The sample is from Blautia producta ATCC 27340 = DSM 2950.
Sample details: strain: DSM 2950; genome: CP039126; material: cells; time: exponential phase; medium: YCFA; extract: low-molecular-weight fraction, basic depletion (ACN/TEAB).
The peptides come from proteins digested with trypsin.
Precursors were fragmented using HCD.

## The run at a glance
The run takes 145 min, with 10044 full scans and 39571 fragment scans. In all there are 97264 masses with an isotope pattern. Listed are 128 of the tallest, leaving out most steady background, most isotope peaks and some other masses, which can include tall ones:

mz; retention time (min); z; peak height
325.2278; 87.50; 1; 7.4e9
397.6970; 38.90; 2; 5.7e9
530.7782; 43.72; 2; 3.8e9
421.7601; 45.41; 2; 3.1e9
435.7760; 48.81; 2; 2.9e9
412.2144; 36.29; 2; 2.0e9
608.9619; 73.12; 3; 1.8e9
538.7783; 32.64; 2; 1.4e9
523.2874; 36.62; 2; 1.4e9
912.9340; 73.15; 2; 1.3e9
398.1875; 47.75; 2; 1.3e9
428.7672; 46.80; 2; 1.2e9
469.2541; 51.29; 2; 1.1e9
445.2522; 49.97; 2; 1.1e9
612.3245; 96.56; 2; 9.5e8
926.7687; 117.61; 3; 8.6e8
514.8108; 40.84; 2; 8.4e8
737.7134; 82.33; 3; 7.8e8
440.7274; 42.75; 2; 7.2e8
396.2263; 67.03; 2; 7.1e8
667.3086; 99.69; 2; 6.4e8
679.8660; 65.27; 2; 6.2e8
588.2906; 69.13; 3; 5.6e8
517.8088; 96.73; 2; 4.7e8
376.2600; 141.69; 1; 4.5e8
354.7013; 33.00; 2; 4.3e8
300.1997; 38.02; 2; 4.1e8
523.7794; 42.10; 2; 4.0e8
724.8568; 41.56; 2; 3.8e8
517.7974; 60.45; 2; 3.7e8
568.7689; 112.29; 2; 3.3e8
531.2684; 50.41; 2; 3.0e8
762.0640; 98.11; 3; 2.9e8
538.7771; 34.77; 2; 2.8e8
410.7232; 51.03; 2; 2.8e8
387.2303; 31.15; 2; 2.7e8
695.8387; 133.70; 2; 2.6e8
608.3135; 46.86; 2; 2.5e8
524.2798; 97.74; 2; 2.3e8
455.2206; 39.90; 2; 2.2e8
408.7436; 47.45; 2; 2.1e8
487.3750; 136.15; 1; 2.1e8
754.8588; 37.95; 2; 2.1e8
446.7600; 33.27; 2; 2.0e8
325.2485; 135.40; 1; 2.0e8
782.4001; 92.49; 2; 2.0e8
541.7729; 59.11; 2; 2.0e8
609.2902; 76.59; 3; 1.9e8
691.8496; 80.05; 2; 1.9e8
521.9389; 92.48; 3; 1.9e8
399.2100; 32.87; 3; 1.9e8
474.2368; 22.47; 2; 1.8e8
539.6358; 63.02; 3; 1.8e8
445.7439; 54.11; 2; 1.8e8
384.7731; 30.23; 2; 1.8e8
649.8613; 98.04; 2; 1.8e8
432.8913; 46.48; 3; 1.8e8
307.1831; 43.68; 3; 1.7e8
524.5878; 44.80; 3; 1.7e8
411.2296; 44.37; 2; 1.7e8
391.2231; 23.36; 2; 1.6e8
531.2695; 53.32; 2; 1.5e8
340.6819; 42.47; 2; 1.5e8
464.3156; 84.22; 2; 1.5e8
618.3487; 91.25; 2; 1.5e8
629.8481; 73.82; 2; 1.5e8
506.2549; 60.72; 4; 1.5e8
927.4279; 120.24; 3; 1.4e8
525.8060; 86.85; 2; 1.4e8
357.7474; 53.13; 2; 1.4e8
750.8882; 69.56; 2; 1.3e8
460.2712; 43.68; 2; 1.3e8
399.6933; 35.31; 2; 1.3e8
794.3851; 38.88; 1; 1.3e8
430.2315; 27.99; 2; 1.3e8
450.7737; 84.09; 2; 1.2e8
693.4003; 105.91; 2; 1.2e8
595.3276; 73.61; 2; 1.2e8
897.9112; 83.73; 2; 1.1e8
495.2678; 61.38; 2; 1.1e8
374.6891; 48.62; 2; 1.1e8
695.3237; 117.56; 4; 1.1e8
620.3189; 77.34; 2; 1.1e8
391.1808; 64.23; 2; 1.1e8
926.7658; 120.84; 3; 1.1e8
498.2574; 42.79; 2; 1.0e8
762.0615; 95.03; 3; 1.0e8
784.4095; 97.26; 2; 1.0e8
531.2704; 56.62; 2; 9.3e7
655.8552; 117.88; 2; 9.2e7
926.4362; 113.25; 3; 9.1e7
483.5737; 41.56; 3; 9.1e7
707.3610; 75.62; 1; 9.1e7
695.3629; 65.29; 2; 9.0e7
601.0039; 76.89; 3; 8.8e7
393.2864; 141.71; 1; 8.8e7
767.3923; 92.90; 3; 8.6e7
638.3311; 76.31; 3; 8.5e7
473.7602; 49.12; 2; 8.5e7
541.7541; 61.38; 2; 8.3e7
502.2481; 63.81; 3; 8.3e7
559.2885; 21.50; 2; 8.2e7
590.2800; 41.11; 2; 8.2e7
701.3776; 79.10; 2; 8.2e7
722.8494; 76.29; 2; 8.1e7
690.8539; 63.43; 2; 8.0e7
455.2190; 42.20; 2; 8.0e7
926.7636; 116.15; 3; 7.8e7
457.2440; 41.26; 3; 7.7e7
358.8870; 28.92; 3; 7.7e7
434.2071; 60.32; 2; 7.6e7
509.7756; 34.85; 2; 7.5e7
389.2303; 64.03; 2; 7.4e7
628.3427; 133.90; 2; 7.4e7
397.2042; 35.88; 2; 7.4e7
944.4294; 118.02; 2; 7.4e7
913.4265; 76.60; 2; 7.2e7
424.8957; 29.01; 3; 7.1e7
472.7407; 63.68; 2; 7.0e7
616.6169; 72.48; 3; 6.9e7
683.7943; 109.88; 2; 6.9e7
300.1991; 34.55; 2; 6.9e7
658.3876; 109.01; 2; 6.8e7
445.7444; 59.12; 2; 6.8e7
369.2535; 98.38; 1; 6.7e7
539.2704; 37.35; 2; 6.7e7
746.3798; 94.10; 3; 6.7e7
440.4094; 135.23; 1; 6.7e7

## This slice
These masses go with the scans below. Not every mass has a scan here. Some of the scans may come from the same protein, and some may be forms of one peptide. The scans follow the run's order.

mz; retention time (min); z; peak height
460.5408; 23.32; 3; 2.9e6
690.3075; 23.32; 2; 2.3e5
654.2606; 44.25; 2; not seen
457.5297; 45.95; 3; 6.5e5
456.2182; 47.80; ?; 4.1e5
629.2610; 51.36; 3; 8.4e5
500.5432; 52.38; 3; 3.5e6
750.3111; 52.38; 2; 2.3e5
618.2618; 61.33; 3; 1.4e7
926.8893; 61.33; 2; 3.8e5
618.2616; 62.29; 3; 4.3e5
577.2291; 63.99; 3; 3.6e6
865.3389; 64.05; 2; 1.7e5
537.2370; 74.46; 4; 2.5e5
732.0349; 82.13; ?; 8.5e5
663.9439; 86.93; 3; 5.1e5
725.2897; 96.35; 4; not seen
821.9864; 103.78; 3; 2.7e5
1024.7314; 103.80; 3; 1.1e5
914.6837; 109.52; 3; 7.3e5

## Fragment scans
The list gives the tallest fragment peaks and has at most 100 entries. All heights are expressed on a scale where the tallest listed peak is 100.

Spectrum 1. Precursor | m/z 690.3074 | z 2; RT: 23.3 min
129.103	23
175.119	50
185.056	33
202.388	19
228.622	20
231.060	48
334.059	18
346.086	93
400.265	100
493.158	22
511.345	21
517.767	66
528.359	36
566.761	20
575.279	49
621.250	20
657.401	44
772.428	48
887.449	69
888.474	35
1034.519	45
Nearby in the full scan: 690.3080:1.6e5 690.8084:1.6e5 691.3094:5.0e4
Interpretation: DDDFDDEKPKR
Probability: 0.99
From: Cell division protein SepF (sepF, A0ABX6J765)
What each peak is: 175.119 y1, 231.060 b2, 346.086 b3, 400.265 y3, 493.158 b4, 517.767 y8 2+, 528.359 y4, 566.761 y9-NH3 2+, 575.279 y9 2+, 657.401 y5, 772.428 y6, 887.449 y7, 1034.519 y8

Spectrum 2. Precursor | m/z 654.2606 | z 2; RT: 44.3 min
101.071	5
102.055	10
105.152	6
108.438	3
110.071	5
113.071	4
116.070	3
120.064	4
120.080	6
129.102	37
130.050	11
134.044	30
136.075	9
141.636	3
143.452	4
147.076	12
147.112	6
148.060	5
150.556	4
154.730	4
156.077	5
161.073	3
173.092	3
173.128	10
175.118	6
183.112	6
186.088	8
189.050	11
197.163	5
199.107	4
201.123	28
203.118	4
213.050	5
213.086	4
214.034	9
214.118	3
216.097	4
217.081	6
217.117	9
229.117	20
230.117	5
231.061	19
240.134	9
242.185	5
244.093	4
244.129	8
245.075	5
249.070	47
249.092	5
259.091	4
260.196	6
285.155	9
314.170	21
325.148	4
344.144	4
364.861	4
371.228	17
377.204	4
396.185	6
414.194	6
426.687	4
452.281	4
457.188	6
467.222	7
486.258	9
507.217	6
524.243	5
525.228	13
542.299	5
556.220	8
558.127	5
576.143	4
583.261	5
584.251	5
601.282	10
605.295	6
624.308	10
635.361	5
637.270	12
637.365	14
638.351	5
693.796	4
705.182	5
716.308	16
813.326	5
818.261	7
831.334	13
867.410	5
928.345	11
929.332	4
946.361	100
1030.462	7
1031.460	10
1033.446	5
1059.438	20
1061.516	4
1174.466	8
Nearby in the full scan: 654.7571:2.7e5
Interpretation: KLEDDDDDLDD
Probability: 0.99
From: Cell division protein SepF (sepF, A0ABX6J765)
What each peak is: 102.055 E immonium, 134.044 y1, 231.061 y2-H2O, 242.185 b2, 249.070 y2, 344.144 y3-H2O, 371.228 b3, 486.258 b4, 584.251 b5-NH3, 601.282 b5, 716.308 b6, 813.326 b7-H2O, 831.334 b7, 928.345 b8-H2O, 929.332 b8-NH3, 946.361 b8, 1059.438 b9, 1174.466 b10

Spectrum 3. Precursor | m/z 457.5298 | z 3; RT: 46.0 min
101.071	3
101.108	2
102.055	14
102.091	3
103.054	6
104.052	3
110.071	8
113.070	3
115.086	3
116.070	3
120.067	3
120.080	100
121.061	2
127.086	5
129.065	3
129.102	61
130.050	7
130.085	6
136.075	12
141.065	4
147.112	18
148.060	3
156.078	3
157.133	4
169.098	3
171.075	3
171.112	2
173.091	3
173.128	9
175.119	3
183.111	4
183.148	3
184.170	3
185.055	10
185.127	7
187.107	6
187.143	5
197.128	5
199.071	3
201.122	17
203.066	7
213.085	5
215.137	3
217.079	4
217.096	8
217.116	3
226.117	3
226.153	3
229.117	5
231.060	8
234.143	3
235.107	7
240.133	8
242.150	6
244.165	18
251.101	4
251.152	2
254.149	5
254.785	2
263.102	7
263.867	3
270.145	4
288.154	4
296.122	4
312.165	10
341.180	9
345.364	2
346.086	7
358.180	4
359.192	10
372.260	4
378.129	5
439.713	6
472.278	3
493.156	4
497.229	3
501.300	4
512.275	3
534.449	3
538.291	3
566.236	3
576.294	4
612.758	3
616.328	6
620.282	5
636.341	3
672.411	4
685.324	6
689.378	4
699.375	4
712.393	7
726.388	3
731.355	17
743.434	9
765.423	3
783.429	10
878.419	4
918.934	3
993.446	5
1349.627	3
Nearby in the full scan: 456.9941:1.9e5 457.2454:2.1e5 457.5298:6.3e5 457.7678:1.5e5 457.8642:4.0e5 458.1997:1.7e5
Interpretation: FDDDFDDEKPK
Probability: 0.99
From: Cell division protein SepF (sepF, A0ABX6J765)
What each peak is: 101.108 K immonium, 102.055 E immonium, 120.080 F immonium, 129.102 y1-H2O, 130.085 y1-NH3, 147.112 y1, 226.153 y2-H2O, 235.107 a2, 242.150 y4-H2O 2+, 244.165 y2, 251.152 y4 2+, 263.102 b2, 346.086 internal DDD, 372.260 y3, 378.129 b3, 439.713 y7 2+, 493.156 b4, 497.229 y8 2+, 501.300 y4, 616.328 y5, 731.355 y6, 878.419 y7, 993.446 y8

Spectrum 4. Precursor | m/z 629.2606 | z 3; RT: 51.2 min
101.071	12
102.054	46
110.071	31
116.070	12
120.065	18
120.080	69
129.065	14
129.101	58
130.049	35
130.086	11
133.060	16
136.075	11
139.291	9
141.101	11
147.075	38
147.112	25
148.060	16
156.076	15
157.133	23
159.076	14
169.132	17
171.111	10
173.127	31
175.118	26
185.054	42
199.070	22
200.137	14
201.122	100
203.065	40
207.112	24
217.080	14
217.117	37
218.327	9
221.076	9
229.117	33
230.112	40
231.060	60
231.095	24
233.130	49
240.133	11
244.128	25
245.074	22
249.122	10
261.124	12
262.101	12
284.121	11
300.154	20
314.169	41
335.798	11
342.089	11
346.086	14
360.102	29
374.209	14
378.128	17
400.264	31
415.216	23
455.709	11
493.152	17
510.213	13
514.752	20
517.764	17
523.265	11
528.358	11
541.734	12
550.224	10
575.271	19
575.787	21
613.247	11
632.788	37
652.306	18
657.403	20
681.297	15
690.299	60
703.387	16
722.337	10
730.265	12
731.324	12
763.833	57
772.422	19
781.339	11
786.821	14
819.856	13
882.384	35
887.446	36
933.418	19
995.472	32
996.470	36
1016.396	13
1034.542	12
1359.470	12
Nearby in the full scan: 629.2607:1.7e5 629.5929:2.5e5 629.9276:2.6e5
Against scan 1, the neutral mass is about 506.16 Da heavier. Shared peaks include scan 1's y3, y4, y5, y6, y7, y8, y8 2+ and y9 2+.
Interpretation: DDEFDDDFDDEKPKR
Probability: 0.99
From: Cell division protein SepF (sepF, A0ABX6J765)
What each peak is: 102.054 E immonium, 120.080 F immonium, 175.118 y1, 203.065 a2, 231.060 b2, 342.089 b3-H2O, 346.086 internal DDD, 360.102 b3, 378.128 internal FDD, 400.264 y3, 493.152 internal FDDD, 517.764 y8 2+, 528.358 y4, 575.271 y9 2+, 632.788 y10 2+, 657.403 y5, 681.297 y11-H2O 2+, 690.299 y11 2+, 763.833 y12 2+, 772.422 y6, 819.856 y13-NH3 2+, 887.446 y7, 1034.542 y8

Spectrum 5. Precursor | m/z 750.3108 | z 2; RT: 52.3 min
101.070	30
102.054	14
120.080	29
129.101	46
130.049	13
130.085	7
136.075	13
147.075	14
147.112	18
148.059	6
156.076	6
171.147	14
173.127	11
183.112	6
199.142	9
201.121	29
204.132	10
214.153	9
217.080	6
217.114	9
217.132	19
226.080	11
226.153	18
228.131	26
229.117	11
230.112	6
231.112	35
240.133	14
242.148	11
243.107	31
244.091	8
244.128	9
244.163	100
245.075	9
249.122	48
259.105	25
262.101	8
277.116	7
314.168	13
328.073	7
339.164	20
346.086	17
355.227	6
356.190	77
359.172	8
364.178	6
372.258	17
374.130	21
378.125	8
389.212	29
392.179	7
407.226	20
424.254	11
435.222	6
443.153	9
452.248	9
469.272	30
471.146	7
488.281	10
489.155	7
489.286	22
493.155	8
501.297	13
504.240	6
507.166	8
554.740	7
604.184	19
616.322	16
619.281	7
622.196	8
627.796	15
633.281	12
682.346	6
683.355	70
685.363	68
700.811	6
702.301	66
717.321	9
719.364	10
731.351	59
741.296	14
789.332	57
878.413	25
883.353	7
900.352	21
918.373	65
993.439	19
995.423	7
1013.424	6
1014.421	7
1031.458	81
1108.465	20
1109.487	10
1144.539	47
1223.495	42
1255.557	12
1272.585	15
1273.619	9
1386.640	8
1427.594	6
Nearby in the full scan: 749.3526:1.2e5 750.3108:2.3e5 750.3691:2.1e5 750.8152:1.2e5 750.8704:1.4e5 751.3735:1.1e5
Against scan 3, the neutral mass is about 129.04 Da heavier. Shared peaks include that scan's y1, y2, y3, y4, y5, y6, y7 and y8. Shifted by that mass: scan 3's b3 to 507.166 (b4 here), b4 to 622.196 (b5 here).
Interpretation: EFDDDFDDEKPK
Probability: 0.99
From: Cell division protein SepF (sepF, A0ABX6J765)
What each peak is: 102.054 a1, 120.080 F immonium, 129.101 y1-H2O, 130.085 y1-NH3, 147.112 y1, 226.153 y2-H2O, 244.163 y2, 249.122 a2, 259.105 b2-H2O, 277.116 b2, 346.086 internal DDD, 355.227 y3-NH3, 372.258 y3, 374.130 b3-H2O, 378.125 internal FDD, 489.155 b4-H2O, 493.155 internal FDDD, 501.297 y4, 507.166 b4, 554.740 y9 2+, 604.184 b5-H2O, 616.322 y5, 622.196 b5, 731.351 y6, 741.296 precursor-H2O 2+, 878.413 y7, 993.439 y8, 1108.465 y9, 1223.495 y10

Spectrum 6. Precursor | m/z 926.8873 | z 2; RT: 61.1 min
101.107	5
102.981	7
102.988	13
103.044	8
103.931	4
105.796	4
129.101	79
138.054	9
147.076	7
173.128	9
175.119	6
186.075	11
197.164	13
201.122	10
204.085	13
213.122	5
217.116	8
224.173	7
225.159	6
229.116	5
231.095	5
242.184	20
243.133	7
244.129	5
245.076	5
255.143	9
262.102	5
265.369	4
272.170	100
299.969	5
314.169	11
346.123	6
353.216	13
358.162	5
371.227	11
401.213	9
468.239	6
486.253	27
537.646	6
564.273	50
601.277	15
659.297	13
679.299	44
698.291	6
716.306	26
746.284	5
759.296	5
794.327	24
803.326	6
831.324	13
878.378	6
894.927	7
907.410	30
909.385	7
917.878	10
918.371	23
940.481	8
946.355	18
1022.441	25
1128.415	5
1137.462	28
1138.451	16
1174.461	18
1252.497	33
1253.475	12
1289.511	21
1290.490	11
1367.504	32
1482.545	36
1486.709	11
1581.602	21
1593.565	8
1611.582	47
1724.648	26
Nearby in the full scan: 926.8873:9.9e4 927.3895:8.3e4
Against scan 2, the neutral mass is about 545.25 Da heavier. Shared peaks include scan 2's b2, b3, b4, b5, b6, b7, b8 and b10. Moved by the same mass: scan 2's y1 to 679.299 (y5 here), y2 to 794.327 (y6 here).
Interpretation: KLEDDDDDLDDYEPR
Probability: 0.99
From: Cell division protein SepF (sepF, A0ABX6J765)
What each peak is: 101.107 a1, 175.119 y1, 201.122 internal DL-CO, 224.173 b2-H2O, 225.159 b2-NH3, 229.116 internal DL, 242.184 b2, 243.133 internal LE, 245.076 internal ED, 255.143 y2-NH3, 272.170 y2, 353.216 b3-H2O, 371.227 b3, 401.213 y3, 468.239 b4-H2O, 486.253 b4, 564.273 y4, 601.277 b5, 679.299 y5, 698.291 b6-H2O, 716.306 b6, 794.327 y6, 831.324 b7, 907.410 y7, 917.878 precursor-H2O 2+, 918.371 precursor-NH3 2+, 946.355 b8, 1022.441 y8, 1137.462 y9, 1174.461 b10, 1252.497 y10, 1289.511 b11, 1367.504 y11, 1482.545 y12, 1581.602 b13, 1593.565 y13-H2O, 1611.582 y13, 1724.648 y14

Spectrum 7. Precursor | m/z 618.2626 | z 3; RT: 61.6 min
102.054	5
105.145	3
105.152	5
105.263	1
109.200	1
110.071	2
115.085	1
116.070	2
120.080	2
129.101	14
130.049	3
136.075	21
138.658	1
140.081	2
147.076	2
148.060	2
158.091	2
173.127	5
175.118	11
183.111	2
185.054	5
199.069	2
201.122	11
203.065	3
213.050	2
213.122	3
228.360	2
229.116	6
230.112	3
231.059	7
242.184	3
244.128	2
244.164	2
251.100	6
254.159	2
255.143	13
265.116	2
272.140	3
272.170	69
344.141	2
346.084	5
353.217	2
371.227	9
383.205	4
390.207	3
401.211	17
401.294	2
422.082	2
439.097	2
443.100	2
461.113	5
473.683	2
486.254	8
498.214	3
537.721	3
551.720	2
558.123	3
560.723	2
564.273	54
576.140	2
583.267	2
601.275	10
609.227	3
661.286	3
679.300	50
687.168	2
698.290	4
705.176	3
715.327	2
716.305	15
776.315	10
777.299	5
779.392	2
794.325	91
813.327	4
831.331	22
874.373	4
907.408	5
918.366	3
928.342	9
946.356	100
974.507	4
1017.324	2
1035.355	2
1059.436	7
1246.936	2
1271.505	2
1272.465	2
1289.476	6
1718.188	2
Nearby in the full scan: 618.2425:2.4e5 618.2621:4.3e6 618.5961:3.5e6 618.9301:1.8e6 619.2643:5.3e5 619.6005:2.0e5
Same neutral mass as scan 6, at another charge and at about the same time. The peaks in common include scan 6's b8, y1, y2, y3, y4, y5, y6 and y7.
Interpretation: KLEDDDDDLDDYEPR
Probability: 0.99
From: Cell division protein SepF (sepF, A0ABX6J765)
What each peak is: 102.054 E immonium, 136.075 Y immonium, 158.091 y1-NH3, 175.118 y1, 201.122 internal DL-CO, 203.065 internal DD-CO, 229.116 internal DL, 231.059 internal DD, 242.184 b2, 254.159 y2-H2O, 255.143 y2-NH3, 272.170 y2, 344.141 internal DDL, 346.084 internal DDD, 353.217 b3-H2O, 371.227 b3, 383.205 y3-H2O, 401.211 y3, 461.113 internal DDDD, 473.683 b8 2+, 486.254 b4, 560.723 y9-NH3 2+, 564.273 y4, 583.267 b5-H2O, 601.275 b5, 661.286 y5-H2O, 679.300 y5, 698.290 b6-H2O, 716.305 b6, 776.315 y6-H2O, 777.299 y6-NH3, 794.325 y6, 813.327 b7-H2O, 831.331 b7, 907.408 y7, 918.366 a8, 928.342 b8-H2O, 946.356 b8, 1059.436 b9, 1272.465 b11-NH3

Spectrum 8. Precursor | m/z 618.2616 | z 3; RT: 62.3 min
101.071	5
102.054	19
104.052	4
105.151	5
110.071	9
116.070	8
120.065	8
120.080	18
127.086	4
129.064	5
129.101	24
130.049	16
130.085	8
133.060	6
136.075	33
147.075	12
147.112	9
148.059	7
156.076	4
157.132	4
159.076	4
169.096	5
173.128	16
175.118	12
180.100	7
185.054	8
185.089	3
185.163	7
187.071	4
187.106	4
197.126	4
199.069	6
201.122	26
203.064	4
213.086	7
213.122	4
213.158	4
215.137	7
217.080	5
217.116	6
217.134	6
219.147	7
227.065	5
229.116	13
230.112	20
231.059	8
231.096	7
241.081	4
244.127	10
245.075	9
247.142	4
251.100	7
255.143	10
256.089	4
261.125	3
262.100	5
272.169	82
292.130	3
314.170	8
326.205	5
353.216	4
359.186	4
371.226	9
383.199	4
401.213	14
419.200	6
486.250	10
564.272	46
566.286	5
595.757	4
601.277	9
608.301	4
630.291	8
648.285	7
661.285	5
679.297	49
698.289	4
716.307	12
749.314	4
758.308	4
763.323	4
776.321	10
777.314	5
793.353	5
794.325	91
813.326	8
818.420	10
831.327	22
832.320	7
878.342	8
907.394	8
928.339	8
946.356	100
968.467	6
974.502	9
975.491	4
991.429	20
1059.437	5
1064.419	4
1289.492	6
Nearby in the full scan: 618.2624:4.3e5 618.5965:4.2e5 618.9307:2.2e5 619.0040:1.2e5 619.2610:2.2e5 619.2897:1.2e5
Same neutral mass as scan 6, in a different charge state. Recurring here: that scan's b8, b11, y1, y2, y3, y4, y5 and y6.
Interpretation: KLEDDDDDLDDYEPR
Probability: 0.99
From: Cell division protein SepF (sepF, A0ABX6J765)
What each peak is: 102.054 E immonium, 136.075 Y immonium, 175.118 y1, 201.122 internal DL-CO, 203.064 internal DD-CO, 217.080 internal ED-CO, 227.065 internal ED-H2O, 229.116 internal DL, 231.059 internal DD, 245.075 internal ED, 255.143 y2-NH3, 272.169 y2, 353.216 b3-H2O, 371.226 b3, 383.199 y3-H2O, 401.213 y3, 486.250 b4, 564.272 y4, 601.277 b5, 661.285 y5-H2O, 679.297 y5, 698.289 b6-H2O, 716.307 b6, 776.321 y6-H2O, 794.325 y6, 813.326 b7-H2O, 831.327 b7, 928.339 b8-H2O, 946.356 b8, 1059.437 b9, 1289.492 b11

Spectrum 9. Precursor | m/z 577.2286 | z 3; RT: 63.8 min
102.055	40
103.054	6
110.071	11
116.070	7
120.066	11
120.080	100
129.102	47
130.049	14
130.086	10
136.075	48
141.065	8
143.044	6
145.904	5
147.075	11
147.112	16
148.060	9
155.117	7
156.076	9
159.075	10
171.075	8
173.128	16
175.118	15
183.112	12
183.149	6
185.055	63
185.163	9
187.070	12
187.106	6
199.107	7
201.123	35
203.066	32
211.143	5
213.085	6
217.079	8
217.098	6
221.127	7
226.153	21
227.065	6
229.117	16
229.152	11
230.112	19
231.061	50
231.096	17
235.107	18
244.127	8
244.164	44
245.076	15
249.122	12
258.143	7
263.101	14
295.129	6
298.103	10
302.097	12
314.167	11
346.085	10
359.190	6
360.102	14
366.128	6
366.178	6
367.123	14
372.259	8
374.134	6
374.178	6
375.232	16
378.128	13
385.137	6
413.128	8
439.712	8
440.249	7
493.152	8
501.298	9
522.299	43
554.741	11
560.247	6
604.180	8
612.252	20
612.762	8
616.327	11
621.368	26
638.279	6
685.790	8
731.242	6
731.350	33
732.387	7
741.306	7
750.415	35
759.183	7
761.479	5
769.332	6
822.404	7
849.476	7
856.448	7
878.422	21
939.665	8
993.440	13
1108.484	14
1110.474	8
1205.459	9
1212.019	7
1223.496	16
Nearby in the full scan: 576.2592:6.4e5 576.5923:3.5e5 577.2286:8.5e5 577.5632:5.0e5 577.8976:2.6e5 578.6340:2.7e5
Against scan 4, the neutral mass is about 156.10 Da lighter. Shared peaks include scan 4's b2 and b3. Moved by the same mass: that scan's y3 to 244.164 (y2 here), y4 to 372.259 (y3 here), y5 to 501.298 (y4 here), y6 to 616.327 (y5 here), y7 to 731.350 (y6 here).
Interpretation: DDEFDDDFDDEKPK
Probability: 0.99
From: Cell division protein SepF (sepF, A0ABX6J765)
What each peak is: 102.055 E immonium, 120.080 F immonium, 129.102 y1-H2O, 130.086 y1-NH3, 147.112 y1, 203.066 a2, 226.153 y2-H2O, 231.061 b2, 244.164 y2, 346.085 internal DDD, 360.102 b3, 366.178 y6 2+, 372.259 y3, 378.128 internal FDD, 439.712 y7 2+, 493.152 internal FDDD, 501.298 y4, 554.741 y9 2+, 604.180 b5-H2O, 612.252 y10 2+, 616.327 y5, 685.790 y11 2+, 731.350 y6, 741.306 y12-H2O 2+, 878.422 y7, 993.440 y8, 1108.484 y9, 1223.496 y10

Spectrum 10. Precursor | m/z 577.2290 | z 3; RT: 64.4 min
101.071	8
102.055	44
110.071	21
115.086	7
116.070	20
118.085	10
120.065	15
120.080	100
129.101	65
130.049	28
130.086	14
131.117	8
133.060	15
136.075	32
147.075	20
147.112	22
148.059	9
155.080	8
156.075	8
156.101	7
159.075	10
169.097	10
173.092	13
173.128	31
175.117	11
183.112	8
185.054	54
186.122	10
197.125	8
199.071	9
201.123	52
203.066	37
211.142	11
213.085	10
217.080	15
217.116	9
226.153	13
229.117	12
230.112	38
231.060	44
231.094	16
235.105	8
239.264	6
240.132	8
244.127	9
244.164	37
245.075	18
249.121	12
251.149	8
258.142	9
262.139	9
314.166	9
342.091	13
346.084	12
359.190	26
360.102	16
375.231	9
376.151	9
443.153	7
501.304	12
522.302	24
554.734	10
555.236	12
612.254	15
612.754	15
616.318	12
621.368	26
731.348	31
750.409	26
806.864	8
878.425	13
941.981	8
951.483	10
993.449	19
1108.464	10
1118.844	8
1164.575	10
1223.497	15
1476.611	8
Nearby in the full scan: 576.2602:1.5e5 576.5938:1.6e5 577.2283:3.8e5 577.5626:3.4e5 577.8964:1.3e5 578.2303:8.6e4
Same precursor as scan 9. The peaks in common include scan 9's y5, y6, y7, y8, y9, y9 2+, y10 and y10 2+.
Interpretation: DDEFDDDFDDEKPK
Probability: 0.99
From: Cell division protein SepF (sepF, A0ABX6J765)
What each peak is: 102.055 E immonium, 120.080 F immonium, 129.101 y1-H2O, 130.086 y1-NH3, 147.112 y1, 203.066 a2, 226.153 y2-H2O, 231.060 b2, 244.164 y2, 251.149 y4 2+, 342.091 b3-H2O, 346.084 internal DDD, 360.102 b3, 501.304 y4, 554.734 y9 2+, 555.236 y9 2+ M+1, 612.254 y10 2+, 612.754 y10 2+ M+1, 616.318 y5, 731.348 y6, 878.425 y7, 993.449 y8, 1108.464 y9, 1223.497 y10

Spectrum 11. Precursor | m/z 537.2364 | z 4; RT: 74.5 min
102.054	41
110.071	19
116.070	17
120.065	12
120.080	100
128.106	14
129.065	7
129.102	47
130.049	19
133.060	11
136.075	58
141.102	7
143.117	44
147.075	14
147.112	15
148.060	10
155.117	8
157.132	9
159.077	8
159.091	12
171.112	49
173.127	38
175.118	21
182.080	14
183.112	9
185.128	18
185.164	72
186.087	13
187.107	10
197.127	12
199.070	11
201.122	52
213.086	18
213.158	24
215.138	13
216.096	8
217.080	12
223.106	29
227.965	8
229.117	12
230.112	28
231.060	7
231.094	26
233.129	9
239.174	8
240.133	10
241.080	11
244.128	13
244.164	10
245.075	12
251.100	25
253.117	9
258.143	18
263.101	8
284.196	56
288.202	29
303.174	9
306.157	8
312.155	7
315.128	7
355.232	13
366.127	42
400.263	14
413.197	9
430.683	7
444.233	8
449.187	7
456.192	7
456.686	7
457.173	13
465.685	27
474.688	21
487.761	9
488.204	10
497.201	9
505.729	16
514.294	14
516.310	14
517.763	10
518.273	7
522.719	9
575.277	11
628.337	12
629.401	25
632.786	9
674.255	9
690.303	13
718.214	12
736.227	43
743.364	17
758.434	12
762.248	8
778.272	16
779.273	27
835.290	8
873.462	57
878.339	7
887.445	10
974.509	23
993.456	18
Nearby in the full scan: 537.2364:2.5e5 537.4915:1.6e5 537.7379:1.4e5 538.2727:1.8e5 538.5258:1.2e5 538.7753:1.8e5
Against scan 4, the neutral mass is about 260.16 Da heavier. The peaks in common include that scan's y1, y3, y7, y8 2+, y9 2+, y10 2+ and y11 2+.
Interpretation: FLDDEFDDDFDDEKPKR
Probability: 0.90
From: Cell division protein SepF (sepF, A0ABX6J765)
What each peak is: 102.054 E immonium, 120.080 F immonium, 175.118 y1, 258.143 y6 3+, 400.263 y3, 444.233 y7 2+, 517.763 y8 2+, 575.277 y9 2+, 632.786 y10 2+, 690.303 y11 2+, 887.445 y7

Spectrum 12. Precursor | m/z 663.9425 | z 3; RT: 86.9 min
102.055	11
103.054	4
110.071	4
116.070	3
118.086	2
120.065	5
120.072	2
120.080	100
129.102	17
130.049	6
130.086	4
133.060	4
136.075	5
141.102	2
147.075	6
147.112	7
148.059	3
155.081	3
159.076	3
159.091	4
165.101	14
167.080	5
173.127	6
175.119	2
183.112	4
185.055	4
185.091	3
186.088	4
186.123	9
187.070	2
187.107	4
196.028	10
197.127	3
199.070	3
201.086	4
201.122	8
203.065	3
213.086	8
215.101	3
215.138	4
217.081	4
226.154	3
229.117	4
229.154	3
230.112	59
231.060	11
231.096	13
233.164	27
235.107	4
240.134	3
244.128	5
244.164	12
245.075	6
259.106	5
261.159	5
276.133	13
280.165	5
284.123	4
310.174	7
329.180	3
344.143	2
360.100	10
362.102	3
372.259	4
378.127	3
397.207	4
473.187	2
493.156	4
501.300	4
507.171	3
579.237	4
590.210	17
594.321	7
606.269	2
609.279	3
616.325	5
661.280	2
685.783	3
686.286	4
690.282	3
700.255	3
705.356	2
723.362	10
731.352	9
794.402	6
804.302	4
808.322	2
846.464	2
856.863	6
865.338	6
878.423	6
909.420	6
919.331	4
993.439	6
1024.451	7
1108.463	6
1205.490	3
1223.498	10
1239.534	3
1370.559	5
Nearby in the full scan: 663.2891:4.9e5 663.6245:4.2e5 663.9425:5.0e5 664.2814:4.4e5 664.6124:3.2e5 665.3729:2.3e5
Relative to scan 10, this peptide measures about 260.14 Da heavier. Recurring here: scan 10's y2, y4, y5, y6, y7, y8, y9 and y10.
Interpretation: FLDDEFDDDFDDEKPK
Probability: 0.99
From: Cell division protein SepF (sepF, A0ABX6J765)
What each peak is: 102.055 E immonium, 120.080 F immonium, 129.102 y1-H2O, 130.086 y1-NH3, 147.112 y1, 226.154 y2-H2O, 233.164 a2, 244.164 y2, 261.159 b2, 344.143 internal LDD, 360.100 internal DDE, 372.259 y3, 378.127 internal FDD, 473.187 internal LDDE, 493.156 internal FDDD, 501.300 y4, 507.171 internal DDEF, 616.325 y5, 685.783 y11 2+, 686.286 y11 2+ M+1, 731.352 y6, 865.338 y14 2+, 878.423 y7, 993.439 y8, 1108.463 y9, 1205.490 y10-H2O, 1223.498 y10, 1370.559 y11

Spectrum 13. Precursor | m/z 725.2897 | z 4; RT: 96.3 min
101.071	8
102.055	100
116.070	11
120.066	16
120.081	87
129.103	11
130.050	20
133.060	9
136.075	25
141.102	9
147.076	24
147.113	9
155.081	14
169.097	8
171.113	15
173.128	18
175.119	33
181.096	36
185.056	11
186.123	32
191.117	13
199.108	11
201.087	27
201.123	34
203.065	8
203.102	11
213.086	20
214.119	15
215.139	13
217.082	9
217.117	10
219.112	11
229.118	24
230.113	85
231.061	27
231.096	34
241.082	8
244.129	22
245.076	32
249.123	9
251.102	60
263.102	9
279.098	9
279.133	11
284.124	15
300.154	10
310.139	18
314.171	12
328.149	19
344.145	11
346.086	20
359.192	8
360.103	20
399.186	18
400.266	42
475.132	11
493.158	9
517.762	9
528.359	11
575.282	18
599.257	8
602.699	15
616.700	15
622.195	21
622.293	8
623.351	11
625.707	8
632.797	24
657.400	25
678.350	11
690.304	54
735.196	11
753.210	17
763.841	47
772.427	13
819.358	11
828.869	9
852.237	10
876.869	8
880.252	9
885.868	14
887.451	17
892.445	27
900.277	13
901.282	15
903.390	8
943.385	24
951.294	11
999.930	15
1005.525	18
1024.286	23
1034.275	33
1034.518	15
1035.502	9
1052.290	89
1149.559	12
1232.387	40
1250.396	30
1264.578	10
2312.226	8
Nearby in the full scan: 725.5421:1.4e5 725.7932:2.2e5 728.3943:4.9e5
Compared with scan 11, the neutral mass is about 752.21 Da heavier. The peaks in common include scan 11's y1, y3, y7, y8 2+, y9 2+, y10 2+ and y11 2+.
Interpretation: DYDDDEFLDDEFDDDFDDEKPKR
Probability: 0.99
From: Cell division protein SepF (sepF, A0ABX6J765)
What each peak is: 102.055 E immonium, 120.081 F immonium, 136.075 Y immonium, 175.119 y1, 251.102 a2, 279.098 b2, 344.145 internal LDD, 346.086 internal DDD, 360.103 internal DDE, 400.266 y3, 475.132 internal DDDE, 493.158 internal FDDD, 517.762 y8 2+, 528.359 y4, 575.282 y9 2+, 632.797 y10 2+, 657.400 y5, 690.304 y11 2+, 735.196 b6-H2O, 753.210 b6, 763.841 y12 2+, 772.427 y6, 819.358 y13-H2O 2+, 876.869 y14-H2O 2+, 885.868 y14 2+, 887.451 y7, 900.277 b7, 943.385 y15 2+, 999.930 y16 2+, 1034.518 y8, 1149.559 y9, 1264.578 y10

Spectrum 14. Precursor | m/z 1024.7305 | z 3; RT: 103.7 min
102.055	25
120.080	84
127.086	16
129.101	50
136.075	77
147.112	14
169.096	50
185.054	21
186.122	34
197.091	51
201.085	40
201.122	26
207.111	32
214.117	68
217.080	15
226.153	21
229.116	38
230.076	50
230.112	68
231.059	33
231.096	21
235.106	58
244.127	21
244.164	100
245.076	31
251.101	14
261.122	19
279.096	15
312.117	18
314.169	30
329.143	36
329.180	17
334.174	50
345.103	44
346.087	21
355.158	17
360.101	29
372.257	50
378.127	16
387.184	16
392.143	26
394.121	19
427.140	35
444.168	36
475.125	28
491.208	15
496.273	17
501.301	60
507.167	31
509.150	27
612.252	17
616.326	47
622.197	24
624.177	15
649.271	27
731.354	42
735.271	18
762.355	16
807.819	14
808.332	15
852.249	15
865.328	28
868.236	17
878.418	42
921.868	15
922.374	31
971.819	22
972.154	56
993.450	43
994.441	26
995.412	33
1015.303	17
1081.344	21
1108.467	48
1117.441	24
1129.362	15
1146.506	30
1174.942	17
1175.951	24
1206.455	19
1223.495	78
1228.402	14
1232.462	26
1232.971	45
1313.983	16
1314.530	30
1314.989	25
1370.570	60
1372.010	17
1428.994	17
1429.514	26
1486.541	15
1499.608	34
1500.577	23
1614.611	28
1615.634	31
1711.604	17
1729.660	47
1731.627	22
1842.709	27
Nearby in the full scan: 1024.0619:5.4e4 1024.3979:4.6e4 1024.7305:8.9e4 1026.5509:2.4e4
Interpretation: VNDDYDDDEFLDDEFDDDFDDEKPK at M+2
Probability: 0.99
From: Cell division protein SepF (sepF, A0ABX6J765)
What each peak is: 102.055 E immonium, 120.080 F immonium, 129.101 y1-H2O, 136.075 Y immonium, 147.112 y1, 186.122 a2, 197.091 b2-NH3, 201.122 internal LD-CO, 214.117 b2, 217.080 internal DE-CO, 226.153 y2-H2O, 229.116 internal LD, 230.076 internal ND, 231.059 internal DD, 244.164 y2, 245.076 internal DE, 251.101 internal DY-CO, 279.096 internal DY, 312.117 b3-NH3, 329.143 b3, 345.103 internal NDD, 346.087 internal DDD, 360.101 internal DDE, 372.257 y3, 378.127 internal FDD, 392.143 internal DEF, 394.121 internal DDY, 427.140 b4-NH3, 444.168 b4, 475.125 internal DDDE, 491.208 internal FLDD, 501.301 y4, 507.167 internal DDEF, 509.150 internal DDYD, 612.252 y10 2+, 616.326 y5, 731.354 y6, 807.819 y13 2+, 865.328 y14 2+, 878.418 y7, 921.868 y15 2+, 922.374 y15 2+ M+1, 993.450 y8, 995.412 y16 2+, 1081.344 b9, 1108.467 y9, 1117.441 y18 2+, 1174.942 y19 2+, 1206.455 y10-NH3, 1223.495 y10, 1232.462 y20 2+, 1232.971 y20 2+ M+1, 1313.983 y21 2+, 1370.570 y11, 1499.608 y12, 1729.660 y14

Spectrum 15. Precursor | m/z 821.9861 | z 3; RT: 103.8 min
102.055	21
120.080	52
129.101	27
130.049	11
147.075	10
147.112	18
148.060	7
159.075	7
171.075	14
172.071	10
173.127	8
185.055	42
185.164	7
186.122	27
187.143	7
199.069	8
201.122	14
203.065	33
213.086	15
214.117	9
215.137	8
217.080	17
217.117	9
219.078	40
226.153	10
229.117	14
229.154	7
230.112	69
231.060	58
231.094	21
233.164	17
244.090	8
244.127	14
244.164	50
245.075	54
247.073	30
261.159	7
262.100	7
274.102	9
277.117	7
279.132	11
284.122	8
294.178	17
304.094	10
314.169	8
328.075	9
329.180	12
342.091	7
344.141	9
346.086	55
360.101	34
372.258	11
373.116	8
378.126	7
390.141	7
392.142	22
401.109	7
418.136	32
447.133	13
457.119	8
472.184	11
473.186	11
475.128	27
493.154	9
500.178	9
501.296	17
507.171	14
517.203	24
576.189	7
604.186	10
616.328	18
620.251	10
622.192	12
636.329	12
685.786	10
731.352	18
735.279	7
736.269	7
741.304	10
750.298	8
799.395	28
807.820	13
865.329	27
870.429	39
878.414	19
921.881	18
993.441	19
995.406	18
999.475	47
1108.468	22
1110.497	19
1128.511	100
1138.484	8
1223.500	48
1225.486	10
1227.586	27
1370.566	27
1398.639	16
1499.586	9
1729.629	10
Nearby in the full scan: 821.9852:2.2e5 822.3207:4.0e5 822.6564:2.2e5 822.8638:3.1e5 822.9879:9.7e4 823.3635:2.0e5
Compared with scan 12, this peptide measures about 474.13 Da heavier. Recurring here: scan 12's y6, y7, y8, y9, y10, y11, y11 2+ and y14 2+. Moved by the same mass: scan 12's b2 to 735.279 (b6 here).
Interpretation: DDDEFLDDEFDDDFDDEKPK
Probability: 0.99
From: Cell division protein SepF (sepF, A0ABX6J765)
What each peak is: 102.055 E immonium, 120.080 F immonium, 129.101 y1-H2O, 147.112 y1, 203.065 a2, 226.153 y2-H2O, 231.060 b2, 244.164 y2, 328.075 b3-H2O, 342.091 internal DDE-H2O, 344.141 internal LDD, 346.086 b3, 360.101 internal DDE, 372.258 y3, 378.126 internal FDD, 392.142 internal DEF, 447.133 a4, 457.119 b4-H2O, 473.186 internal LDDE, 475.128 b4, 493.154 internal FDDD, 501.296 y4, 507.171 internal DDEF, 604.186 b5-H2O, 616.328 y5, 622.192 b5, 685.786 y11 2+, 731.352 y6, 735.279 b6, 741.304 y12-H2O 2+, 750.298 y12 2+, 807.820 y13 2+, 865.329 y14 2+, 878.414 y7, 921.881 y15 2+, 993.441 y8, 995.406 y16 2+, 1108.468 y9, 1223.500 y10, 1370.566 y11

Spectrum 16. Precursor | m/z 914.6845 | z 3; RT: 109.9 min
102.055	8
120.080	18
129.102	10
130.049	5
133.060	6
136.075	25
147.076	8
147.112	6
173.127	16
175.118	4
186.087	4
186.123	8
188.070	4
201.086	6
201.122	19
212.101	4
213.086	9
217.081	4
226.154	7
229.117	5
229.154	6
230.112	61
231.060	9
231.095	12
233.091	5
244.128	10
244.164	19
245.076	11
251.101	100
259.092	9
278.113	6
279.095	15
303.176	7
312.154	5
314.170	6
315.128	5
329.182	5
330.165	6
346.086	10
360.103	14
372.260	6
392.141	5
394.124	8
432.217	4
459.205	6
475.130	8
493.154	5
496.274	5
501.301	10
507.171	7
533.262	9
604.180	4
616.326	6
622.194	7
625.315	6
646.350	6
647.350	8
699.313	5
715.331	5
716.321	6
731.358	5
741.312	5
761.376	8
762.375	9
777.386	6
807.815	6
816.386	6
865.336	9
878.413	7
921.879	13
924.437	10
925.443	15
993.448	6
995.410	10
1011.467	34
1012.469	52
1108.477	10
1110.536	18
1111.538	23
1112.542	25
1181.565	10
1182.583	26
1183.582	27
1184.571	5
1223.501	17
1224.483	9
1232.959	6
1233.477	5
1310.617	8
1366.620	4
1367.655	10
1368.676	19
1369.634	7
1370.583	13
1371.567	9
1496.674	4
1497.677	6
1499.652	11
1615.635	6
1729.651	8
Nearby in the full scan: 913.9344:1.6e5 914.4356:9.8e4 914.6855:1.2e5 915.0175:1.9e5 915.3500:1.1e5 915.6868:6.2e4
Against scan 13, this peptide measures about 156.10 Da lighter. Shared peaks include scan 13's b2. Shifted by that mass: that scan's y3 to 244.164 (y2 here), y4 to 372.260 (y3 here), y5 to 501.301 (y4 here), y6 to 616.326 (y5 here), y7 to 731.358 (y6 here).
Interpretation: DYDDDEFLDDEFDDDFDDEKPK
Probability: 0.99
From: Cell division protein SepF (sepF, A0ABX6J765)
What each peak is: 102.055 E immonium, 120.080 F immonium, 129.102 y1-H2O, 136.075 Y immonium, 147.112 y1, 226.154 y2-H2O, 244.164 y2, 251.101 a2, 279.095 b2, 346.086 internal DDD, 360.103 internal DDE, 372.260 y3, 392.141 internal DEF, 394.124 b3, 475.130 internal DDDE, 493.154 internal FDDD, 501.301 y4, 507.171 internal DDEF, 616.326 y5, 731.358 y6, 741.312 y12-H2O 2+, 807.815 y13 2+, 865.336 y14 2+, 878.413 y7, 921.879 y15 2+, 993.448 y8, 995.410 y16 2+, 1108.477 y9, 1223.501 y10, 1370.583 y11, 1729.651 y14

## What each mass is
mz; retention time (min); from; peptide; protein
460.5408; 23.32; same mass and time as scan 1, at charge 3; DDDFDDEKPKR; sepF
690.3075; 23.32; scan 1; DDDFDDEKPKR; sepF
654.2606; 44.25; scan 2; KLEDDDDDLDD; sepF
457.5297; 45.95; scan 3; FDDDFDDEKPK; sepF
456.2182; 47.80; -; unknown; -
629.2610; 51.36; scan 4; DDEFDDDFDDEKPKR; sepF
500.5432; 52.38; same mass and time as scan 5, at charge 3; EFDDDFDDEKPK; sepF
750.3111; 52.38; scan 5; EFDDDFDDEKPK; sepF
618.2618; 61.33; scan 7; KLEDDDDDLDDYEPR; sepF
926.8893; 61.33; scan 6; KLEDDDDDLDDYEPR; sepF
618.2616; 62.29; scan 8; KLEDDDDDLDDYEPR; sepF
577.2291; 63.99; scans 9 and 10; DDEFDDDFDDEKPK; sepF
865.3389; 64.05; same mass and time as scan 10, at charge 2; DDEFDDDFDDEKPK; sepF
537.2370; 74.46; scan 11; FLDDEFDDDFDDEKPKR; sepF
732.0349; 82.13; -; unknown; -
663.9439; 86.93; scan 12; FLDDEFDDDFDDEKPK; sepF
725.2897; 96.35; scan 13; DYDDDEFLDDEFDDDFDDEKPKR; sepF
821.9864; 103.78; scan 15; DDDEFLDDEFDDDFDDEKPK; sepF
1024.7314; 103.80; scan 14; VNDDYDDDEFLDDEFDDDFDDEKPK at M+2; sepF
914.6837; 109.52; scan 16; DYDDDEFLDDEFDDDFDDEKPK; sepF

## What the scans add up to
- Scans 1, 2, 3, 4, 5, 6, 7, 8, 9, 10, 11, 12, 13, 14, 15 and 16: 13 peptides of Cell division protein SepF (sepF, A0ABX6J765). These scans cover residues 13-38 and 43-57 of its 200 residues.